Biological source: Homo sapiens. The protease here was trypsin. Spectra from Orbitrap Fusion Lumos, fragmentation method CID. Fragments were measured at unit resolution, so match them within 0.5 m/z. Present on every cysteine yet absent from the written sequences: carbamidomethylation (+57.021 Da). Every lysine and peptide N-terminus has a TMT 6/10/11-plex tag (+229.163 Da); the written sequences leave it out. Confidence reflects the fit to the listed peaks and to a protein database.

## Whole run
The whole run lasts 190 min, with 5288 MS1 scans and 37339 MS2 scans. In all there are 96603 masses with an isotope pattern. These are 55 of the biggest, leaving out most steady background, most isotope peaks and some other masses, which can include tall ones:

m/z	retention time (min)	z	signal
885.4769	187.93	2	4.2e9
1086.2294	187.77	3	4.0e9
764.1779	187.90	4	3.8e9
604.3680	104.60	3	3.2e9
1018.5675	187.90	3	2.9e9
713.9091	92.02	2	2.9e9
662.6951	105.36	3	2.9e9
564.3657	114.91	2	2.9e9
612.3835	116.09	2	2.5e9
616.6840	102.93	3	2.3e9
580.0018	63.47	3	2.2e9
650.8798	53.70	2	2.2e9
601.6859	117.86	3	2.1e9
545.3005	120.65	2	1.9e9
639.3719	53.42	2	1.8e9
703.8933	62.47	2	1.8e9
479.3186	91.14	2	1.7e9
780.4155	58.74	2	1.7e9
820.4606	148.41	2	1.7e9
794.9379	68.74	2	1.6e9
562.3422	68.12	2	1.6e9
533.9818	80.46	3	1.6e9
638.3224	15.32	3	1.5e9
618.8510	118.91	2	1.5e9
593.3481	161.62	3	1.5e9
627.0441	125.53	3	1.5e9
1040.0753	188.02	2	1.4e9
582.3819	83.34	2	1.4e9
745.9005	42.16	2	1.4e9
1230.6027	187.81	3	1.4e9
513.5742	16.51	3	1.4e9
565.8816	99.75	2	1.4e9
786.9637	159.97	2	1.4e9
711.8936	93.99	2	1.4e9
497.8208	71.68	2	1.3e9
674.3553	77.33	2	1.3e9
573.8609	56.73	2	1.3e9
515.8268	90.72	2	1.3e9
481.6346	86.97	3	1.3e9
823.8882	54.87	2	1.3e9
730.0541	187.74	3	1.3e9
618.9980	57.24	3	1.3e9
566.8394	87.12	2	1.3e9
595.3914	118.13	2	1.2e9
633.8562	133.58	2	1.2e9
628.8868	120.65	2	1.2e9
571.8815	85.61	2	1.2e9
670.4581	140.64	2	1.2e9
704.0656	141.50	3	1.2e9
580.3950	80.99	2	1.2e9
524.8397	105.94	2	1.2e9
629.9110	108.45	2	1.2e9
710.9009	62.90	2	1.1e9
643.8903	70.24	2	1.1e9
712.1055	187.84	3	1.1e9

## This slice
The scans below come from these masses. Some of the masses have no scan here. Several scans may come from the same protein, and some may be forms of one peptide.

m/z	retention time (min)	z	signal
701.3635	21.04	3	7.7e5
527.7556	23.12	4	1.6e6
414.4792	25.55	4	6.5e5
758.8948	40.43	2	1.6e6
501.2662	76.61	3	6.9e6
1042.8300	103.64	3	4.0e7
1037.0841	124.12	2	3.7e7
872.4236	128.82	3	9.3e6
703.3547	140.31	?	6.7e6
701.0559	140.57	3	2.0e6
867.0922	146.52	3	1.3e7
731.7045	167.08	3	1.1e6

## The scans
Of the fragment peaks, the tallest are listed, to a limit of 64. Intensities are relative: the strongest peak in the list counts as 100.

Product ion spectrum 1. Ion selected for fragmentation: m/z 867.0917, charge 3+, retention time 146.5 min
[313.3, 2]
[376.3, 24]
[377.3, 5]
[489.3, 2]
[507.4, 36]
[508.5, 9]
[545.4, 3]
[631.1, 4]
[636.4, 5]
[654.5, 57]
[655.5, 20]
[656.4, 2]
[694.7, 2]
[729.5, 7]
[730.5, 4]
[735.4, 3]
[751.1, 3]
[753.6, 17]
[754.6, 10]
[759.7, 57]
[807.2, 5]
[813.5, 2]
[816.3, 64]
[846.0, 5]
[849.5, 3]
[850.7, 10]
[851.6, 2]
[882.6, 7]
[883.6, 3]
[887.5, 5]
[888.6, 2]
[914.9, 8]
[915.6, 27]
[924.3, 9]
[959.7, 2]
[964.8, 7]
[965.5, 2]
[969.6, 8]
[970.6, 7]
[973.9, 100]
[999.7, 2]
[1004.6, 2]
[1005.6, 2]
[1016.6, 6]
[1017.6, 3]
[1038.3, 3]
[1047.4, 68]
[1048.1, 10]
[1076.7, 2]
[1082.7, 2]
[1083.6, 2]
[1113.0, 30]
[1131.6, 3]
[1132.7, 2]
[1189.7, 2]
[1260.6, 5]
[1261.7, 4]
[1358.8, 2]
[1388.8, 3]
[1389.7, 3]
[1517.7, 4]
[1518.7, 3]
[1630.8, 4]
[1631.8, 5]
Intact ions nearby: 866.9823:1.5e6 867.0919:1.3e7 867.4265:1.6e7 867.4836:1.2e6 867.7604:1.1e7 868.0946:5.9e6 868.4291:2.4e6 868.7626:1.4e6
Ion assignments: 376.3 is y1, 507.4 is y2, 654.5 is y3, 753.6 is y4, 882.6 is y5, 969.6 is y6, 1082.7 is y7, 729.5 is b4, 887.5 is b6, 1016.6 is b7, 1131.6 is b8, 1260.6 is b9, 631.1 is b9²⁺, 1388.8 is b10, 1517.7 is b11, 759.7 is b11²⁺, 1630.8 is b12, 816.3 is b12²⁺, 924.3 is b14²⁺, 973.9 is b15²⁺, 1047.4 is b16²⁺, 489.3 is y2-H2O, 636.4 is y3-H2O, 850.7 is b13-H2O²⁺, 508.5 is y2 isotope, 655.5 is y3 isotope, 754.6 is y4 isotope, 888.6 is b6 isotope, 1017.6 is b7 isotope, 1132.7 is b8 isotope, 1261.7 is b9 isotope, 1389.7 is b10 isotope, 1518.7 is b11 isotope, 1631.8 is b12 isotope
Peptide: QQNESAEDEQELSEVFMK, 99%

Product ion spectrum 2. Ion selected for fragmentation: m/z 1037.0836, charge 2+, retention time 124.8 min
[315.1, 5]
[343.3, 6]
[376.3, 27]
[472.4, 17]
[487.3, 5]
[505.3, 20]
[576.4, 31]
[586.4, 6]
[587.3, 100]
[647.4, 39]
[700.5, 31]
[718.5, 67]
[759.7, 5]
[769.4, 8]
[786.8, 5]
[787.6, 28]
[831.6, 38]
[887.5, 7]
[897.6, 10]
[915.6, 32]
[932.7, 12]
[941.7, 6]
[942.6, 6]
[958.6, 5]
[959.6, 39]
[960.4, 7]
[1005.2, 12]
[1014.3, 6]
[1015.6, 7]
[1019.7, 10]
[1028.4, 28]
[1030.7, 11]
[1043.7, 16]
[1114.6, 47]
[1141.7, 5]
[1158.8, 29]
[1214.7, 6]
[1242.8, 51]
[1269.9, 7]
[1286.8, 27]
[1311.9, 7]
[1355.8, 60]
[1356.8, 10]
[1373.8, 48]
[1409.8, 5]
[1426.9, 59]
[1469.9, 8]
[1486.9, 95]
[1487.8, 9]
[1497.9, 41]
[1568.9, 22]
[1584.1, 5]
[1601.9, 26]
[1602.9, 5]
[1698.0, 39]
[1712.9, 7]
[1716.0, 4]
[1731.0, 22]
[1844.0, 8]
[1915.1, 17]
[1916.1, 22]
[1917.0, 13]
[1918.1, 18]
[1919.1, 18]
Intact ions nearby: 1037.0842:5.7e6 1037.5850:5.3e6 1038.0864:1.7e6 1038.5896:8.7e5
Ion assignments: 376.3 is y1, 505.3 is y2, 576.4 is y3, 647.4 is y4, 718.5 is y5, 831.6 is y6, 959.6 is y7, 1030.7 is y8, 1158.8 is y9, 1286.8 is y10, 1373.8 is y11, 1486.9 is y12, 1601.9 is y13, 1731.0 is y14, 343.3 is b1, 472.4 is b2, 587.3 is b3, 700.5 is b4, 787.6 is b5, 915.6 is b6, 1043.7 is b7, 1114.6 is b8, 1242.8 is b9, 1355.8 is b10, 1426.9 is b11, 1497.9 is b12, 1568.9 is b13, 1698.0 is b14, 487.3 is y2-H2O, 941.7 is y7-H2O, 1141.7 is y9-NH3, 1269.9 is y10-NH3, 1712.9 is y14-H2O, 769.4 is b5-H2O, 897.6 is b6-H2O, 1409.8 is b11-NH3, 887.5 is a6, 1015.6 is a7, 1214.7 is a9, 1469.9 is y12-NH3 or a12, 1028.4 is precursor-H2O²⁺, 1487.8 is y12 isotope, 1602.9 is y13 isotope
Peptide: IEDLSQQAQLAAAEK, 99%

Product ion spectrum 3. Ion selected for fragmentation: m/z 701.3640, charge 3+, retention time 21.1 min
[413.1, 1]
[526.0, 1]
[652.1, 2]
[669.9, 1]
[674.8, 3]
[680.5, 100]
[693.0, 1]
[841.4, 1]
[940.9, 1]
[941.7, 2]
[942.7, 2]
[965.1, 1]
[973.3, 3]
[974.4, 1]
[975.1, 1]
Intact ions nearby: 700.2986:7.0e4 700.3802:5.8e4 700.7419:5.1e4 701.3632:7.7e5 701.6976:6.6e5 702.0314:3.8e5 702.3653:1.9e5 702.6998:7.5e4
Ion assignments: no assignments
Peptide: no confident match

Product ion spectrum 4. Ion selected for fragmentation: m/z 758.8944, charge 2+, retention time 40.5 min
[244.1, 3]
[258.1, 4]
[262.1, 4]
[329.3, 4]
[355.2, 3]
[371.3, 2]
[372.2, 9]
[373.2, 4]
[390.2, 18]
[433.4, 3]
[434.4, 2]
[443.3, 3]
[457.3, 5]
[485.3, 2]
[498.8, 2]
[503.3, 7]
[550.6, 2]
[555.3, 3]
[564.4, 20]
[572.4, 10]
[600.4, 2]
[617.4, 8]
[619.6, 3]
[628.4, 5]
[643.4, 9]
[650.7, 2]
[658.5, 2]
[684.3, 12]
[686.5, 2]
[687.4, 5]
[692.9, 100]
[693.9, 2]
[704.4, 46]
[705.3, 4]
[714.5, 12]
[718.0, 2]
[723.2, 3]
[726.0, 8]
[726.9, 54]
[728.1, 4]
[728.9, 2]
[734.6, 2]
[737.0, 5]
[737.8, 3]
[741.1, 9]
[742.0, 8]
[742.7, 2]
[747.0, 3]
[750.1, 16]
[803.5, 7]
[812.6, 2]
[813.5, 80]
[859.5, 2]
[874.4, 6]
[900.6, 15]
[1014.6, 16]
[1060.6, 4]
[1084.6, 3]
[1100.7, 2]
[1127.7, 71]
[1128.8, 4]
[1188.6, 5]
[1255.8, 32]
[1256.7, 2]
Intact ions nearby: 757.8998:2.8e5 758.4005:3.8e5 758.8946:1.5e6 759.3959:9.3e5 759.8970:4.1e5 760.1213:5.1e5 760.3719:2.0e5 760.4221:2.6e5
Ion assignments: 262.1 is y2, 390.2 is y3, 503.3 is y4, 617.4 is y5, 704.4 is y6, 803.5 is y7, 874.4 is y8, 1060.6 is y10, 1188.6 is y11, 329.3 is b1, 457.3 is b2, 643.4 is b4, 714.5 is b5, 813.5 is b6, 900.6 is b7, 1014.6 is b8, 1127.7 is b9, 1255.8 is b10, 244.1 is y2-H2O, 372.2 is y3-H2O, 687.4 is y6-NH3, 750.1 is precursor-H2O²⁺, 705.3 is y6 isotope, 1128.8 is b9 isotope, 1256.7 is b10 isotope
Peptide: VQGEAVSNIQEN, 99%

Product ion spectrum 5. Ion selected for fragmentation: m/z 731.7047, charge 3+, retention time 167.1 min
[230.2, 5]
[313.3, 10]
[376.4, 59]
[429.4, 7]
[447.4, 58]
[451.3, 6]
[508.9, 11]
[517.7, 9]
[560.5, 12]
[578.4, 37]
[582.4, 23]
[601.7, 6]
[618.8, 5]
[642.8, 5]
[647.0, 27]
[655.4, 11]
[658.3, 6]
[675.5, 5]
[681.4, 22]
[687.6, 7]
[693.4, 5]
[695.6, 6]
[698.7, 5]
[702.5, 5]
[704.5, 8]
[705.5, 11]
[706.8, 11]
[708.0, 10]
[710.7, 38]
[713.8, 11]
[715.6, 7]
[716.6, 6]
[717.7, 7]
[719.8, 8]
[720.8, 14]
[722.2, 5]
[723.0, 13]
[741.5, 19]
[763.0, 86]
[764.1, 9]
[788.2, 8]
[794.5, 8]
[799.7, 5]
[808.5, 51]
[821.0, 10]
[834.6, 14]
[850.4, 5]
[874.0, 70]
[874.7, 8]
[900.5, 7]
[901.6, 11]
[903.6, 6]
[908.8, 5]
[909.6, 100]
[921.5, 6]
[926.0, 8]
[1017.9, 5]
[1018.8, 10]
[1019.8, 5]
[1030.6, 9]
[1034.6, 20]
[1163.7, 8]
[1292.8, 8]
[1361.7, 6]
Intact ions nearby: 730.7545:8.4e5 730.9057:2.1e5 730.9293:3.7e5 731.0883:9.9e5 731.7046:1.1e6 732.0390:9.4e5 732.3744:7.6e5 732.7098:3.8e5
Ion assignments: 376.4 is y1, 447.4 is y2, 578.4 is y3, 741.5 is y4, 901.6 is y5, 451.3 is y5²⁺, 1030.6 is y6, 705.5 is b5, 834.6 is b6, 921.5 is b7, 1034.6 is b8, 517.7 is b8²⁺, 1163.7 is b9, 582.4 is b9²⁺, 1292.8 is b10, 647.0 is b10²⁺, 808.5 is b12²⁺, 874.0 is b13²⁺, 909.6 is b14²⁺, 429.4 is y2-H2O, 560.5 is y3-H2O, 687.6 is b5-H2O, 903.6 is b7-H2O, 508.9 is b8-H2O²⁺, 900.5 is b14-H2O²⁺
Peptide: ATVGFESLEECYMAK, 99%

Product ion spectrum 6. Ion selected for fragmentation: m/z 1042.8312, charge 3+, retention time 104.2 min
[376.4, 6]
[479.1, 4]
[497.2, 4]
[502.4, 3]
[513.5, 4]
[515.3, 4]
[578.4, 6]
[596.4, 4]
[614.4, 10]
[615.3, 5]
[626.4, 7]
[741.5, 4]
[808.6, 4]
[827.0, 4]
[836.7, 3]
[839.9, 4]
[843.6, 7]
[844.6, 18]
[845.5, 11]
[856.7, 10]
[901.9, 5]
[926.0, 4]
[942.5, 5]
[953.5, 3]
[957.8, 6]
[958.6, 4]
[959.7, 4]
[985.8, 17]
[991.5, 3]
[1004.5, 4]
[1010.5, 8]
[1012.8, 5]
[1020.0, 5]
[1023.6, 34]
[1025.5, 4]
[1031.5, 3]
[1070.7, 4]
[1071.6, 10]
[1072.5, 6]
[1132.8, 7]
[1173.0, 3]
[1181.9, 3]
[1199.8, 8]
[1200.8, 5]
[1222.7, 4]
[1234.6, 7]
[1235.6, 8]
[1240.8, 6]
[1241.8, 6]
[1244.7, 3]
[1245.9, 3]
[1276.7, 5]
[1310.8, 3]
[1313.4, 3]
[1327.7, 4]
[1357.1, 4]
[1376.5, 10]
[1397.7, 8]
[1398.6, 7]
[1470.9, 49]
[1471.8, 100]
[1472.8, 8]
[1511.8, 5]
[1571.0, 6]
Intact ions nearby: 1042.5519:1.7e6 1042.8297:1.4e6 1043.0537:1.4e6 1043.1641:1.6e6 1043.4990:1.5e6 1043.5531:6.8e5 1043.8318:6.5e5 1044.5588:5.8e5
Ion assignments: 376.4 is y1, 513.5 is y2, 626.4 is y3, 741.5 is y4, 856.7 is y5, 957.8 is y6, 1070.7 is y7, 1199.8 is y8, 1327.7 is y9, 808.6 is y11²⁺, 1313.4 is y19²⁺, 502.4 is b3, 843.6 is b6, 942.5 is b7, 1071.6 is b8, 1234.6 is b9, 1397.7 is b10, 1511.8 is b11, 836.7 is b12²⁺, 1376.5 is b21²⁺, 1310.8 is y9-NH3, 1072.5 is b8 isotope, 1200.8 is y8 isotope, 1398.6 is b10 isotope
Peptide: NASPEDVEYYNCQQELTDDLHK, 99%

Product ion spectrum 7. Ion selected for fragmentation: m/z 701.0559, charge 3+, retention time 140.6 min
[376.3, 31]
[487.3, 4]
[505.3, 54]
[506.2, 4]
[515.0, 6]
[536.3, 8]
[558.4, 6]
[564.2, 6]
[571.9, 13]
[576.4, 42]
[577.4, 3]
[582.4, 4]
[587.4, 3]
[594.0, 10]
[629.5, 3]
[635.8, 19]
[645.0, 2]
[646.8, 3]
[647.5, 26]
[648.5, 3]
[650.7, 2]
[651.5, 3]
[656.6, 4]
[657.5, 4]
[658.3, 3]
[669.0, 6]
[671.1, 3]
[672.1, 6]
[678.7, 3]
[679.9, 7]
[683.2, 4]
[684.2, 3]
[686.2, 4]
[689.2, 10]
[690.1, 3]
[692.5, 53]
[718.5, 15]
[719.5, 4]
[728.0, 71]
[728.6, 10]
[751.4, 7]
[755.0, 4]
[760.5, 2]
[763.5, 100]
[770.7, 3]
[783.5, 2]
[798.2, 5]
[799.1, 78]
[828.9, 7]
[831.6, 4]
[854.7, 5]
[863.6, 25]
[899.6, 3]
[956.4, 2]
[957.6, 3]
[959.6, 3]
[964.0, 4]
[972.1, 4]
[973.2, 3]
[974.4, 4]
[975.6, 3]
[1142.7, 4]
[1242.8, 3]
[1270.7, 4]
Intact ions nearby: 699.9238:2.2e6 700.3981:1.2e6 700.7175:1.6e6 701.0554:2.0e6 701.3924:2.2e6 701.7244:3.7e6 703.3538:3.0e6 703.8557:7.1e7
Ion assignments: no assignments
Peptide: no reliable match

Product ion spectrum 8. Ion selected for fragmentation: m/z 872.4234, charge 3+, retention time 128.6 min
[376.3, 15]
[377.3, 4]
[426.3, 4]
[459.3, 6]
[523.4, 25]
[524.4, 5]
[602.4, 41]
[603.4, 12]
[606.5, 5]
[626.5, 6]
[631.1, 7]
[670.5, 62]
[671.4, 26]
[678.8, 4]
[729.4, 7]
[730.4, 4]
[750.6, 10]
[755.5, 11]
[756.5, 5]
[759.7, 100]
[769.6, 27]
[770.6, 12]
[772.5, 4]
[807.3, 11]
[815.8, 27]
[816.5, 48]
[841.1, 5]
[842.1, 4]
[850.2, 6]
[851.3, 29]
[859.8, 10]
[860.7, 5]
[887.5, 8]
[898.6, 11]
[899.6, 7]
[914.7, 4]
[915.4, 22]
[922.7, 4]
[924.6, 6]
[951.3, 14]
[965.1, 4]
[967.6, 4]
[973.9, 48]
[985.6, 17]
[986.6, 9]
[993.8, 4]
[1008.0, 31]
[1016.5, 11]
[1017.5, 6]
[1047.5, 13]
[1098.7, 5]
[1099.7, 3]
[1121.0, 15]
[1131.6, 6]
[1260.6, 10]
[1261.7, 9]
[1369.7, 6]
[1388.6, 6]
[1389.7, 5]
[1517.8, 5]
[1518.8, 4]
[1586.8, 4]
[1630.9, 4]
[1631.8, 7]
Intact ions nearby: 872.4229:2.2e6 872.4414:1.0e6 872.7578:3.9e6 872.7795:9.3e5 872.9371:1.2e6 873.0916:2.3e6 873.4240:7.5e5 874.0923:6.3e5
Relative to scan 1, this peptide measures about 16.00 Da heavier. Shared peaks include that scan's b10, b11, b11²⁺, b12, b12²⁺, b15²⁺, b16²⁺ and y1. Moved by the same mass: that scan's y2 to 523.4, y3 to 670.5, y4 to 769.6, y5 to 898.6, y6 to 985.6.
Ion assignments: 376.3 is y1, 523.4 is y2, 670.5 is y3, 769.6 is y4, 898.6 is y5, 985.6 is y6, 1098.7 is y7, 729.4 is b4, 816.5 is b5, 887.5 is b6, 1016.5 is b7, 1131.6 is b8, 1260.6 is b9, 631.1 is b9²⁺, 1388.6 is b10, 1517.8 is b11, 759.7 is b11²⁺, 1630.9 is b12, 815.8 is b12²⁺, 859.8 is b13²⁺, 973.9 is b15²⁺, 1047.5 is b16²⁺, 967.6 is y6-H2O, 750.6 is b11-H2O²⁺, 377.3 is y1 isotope, 524.4 is y2 isotope, 671.4 is y3 isotope, 730.4 is b4 isotope, 770.6 is y4 isotope, 899.6 is y5 isotope, 986.6 is y6 isotope, 1017.5 is b7 isotope, 1099.7 is y7 isotope, 1261.7 is b9 isotope, 1389.7 is b10 isotope, 1518.8 is b11 isotope
Peptide: QQNESAEDEQELSEVFM[Oxidation]K, 99%

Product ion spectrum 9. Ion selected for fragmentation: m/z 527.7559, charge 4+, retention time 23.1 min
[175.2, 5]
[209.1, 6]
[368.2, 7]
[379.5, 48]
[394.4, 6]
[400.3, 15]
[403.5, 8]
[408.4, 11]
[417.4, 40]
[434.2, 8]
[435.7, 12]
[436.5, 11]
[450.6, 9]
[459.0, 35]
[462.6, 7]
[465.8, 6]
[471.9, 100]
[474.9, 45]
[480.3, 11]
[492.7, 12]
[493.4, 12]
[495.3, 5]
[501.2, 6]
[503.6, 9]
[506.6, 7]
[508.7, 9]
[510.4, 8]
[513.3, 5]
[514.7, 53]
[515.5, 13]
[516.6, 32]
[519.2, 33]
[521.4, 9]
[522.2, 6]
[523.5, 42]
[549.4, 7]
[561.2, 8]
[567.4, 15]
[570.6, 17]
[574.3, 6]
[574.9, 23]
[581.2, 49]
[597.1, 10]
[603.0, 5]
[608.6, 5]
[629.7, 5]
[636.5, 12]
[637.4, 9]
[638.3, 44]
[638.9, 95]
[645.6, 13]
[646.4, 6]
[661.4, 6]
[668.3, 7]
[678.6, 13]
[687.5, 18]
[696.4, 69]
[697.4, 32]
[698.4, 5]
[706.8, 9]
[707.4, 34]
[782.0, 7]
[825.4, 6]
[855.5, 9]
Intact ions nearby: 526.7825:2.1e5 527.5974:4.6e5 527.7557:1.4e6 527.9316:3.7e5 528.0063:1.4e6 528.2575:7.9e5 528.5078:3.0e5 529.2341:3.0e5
Ion assignments: 175.2 is y1, 400.3 is y3, 661.4 is y5, 459.0 is y7²⁺, 581.2 is y9²⁺, 638.3 is y10²⁺, 706.8 is y11²⁺, 471.9 is y11³⁺, 480.3 is b2, 567.4 is b3, 696.4 is b4, 417.4 is b5²⁺, 474.9 is b6²⁺, 597.1 is b8²⁺, 521.4 is b11³⁺, 570.6 is b12³⁺, 645.6 is b14³⁺, 549.4 is b3-H2O, 450.6 is b9³⁺ or y7-NH3²⁺, 697.4 is b4 isotope
Peptide: SYSEHDDERVNFPQR, 98%

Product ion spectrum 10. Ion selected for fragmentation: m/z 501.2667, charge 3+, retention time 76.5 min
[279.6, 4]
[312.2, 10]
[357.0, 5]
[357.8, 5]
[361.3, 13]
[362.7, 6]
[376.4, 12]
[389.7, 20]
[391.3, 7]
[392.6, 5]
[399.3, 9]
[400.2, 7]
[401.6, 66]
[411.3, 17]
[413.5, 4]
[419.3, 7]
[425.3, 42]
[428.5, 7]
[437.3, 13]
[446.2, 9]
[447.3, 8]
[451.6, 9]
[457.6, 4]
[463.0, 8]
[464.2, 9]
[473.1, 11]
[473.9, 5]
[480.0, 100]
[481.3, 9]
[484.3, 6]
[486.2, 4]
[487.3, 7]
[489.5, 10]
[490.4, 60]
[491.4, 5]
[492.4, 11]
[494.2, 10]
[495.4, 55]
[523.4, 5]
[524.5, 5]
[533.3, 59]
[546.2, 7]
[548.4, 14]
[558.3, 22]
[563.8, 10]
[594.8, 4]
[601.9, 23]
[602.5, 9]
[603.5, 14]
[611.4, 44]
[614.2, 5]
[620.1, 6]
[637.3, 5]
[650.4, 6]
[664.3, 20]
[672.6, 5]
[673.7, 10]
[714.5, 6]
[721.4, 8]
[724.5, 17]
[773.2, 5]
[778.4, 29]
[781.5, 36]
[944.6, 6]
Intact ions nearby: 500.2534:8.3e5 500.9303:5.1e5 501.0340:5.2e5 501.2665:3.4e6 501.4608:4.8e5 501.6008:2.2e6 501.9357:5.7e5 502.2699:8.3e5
Ion assignments: 312.2 is y2, 411.3 is y3, 558.3 is y4, 721.4 is y5, 361.3 is y5²⁺, 778.4 is y6, 389.7 is y6²⁺, 446.2 is y7²⁺, 401.6 is y9³⁺, 611.4 is b3, 724.5 is b4, 781.5 is b5, 391.3 is b5²⁺, 944.6 is b6, 473.1 is b6²⁺, 664.3 is b9²⁺, 495.4 is precursor-H2O³⁺
Peptide: AYFLGYM[Oxidation]VHR, 99%

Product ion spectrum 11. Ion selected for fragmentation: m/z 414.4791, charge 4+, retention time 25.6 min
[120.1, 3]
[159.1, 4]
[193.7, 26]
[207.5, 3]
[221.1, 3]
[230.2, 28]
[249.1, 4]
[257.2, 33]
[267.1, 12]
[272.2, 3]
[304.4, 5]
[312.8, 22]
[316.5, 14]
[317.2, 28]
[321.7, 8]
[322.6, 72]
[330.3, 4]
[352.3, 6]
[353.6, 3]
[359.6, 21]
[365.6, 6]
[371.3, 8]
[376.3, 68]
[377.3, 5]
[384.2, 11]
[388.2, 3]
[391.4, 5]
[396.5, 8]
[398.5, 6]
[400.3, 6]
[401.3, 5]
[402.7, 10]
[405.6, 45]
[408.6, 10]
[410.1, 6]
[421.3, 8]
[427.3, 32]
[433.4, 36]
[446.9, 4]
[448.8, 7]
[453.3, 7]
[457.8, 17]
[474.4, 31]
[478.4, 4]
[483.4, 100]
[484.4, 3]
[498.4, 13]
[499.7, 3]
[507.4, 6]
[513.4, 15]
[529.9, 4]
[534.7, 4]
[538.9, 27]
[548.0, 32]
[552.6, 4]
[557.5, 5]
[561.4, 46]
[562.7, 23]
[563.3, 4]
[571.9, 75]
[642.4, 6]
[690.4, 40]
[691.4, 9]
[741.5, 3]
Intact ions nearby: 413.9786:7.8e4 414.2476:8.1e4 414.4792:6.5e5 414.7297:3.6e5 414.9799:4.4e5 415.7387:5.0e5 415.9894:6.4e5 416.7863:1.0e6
Ion assignments: 376.3 is y1, 513.4 is y2, 257.2 is y2²⁺, 642.4 is y3, 321.7 is y3²⁺, 741.5 is y4, 371.3 is y4²⁺, 483.4 is y6²⁺, 322.6 is y6³⁺, 548.0 is y7²⁺, 317.2 is b1, 561.4 is b3, 690.4 is b4, 457.8 is b6²⁺, 507.4 is b7²⁺, 571.9 is b8²⁺, 427.3 is b9³⁺, 538.9 is y7-H2O²⁺, 498.4 is b7-H2O²⁺, 120.1 is imm F, 377.3 is y1 isotope, 691.4 is b4 isotope
Peptide: SPFEHSVEHK, 99%

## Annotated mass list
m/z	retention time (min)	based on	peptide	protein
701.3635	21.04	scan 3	no label	-
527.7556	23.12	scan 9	SYSEHDDERVNFPQR	NXF1
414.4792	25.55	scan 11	SPFEHSVEHK	CHD1
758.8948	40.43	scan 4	VQGEAVSNIQEN	NACA (or a close relative)
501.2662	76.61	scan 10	AYFLGYM[Oxidation]VHR	POLR2B
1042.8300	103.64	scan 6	NASPEDVEYYNCQQELTDDLHK	CHD1
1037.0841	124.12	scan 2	IEDLSQQAQLAAAEK	NACA
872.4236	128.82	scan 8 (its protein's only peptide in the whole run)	QQNESAEDEQELSEVFM[Oxidation]K	POLR2D (rests on one peptide)
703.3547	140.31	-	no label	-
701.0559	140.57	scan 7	no label	-
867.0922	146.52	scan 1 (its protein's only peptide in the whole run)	QQNESAEDEQELSEVFMK	POLR2D (rests on one peptide)
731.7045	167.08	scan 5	ATVGFESLEECYMAK	DLAT

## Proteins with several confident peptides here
- Scans 2 and 4: 2 peptides of Nascent polypeptide-associated complex subunit alpha (NACA, Q13765). These scans cover residues 128-142 and 145-156 of its 215 residues. 1 of the peptides could also come from a close relative.
- Scans 6 and 11: 2 peptides of Chromodomain-helicase-DNA-binding protein 1 (CHD1, O14646). These scans cover residues 365-386 and 1689-1698 of its 1710 residues.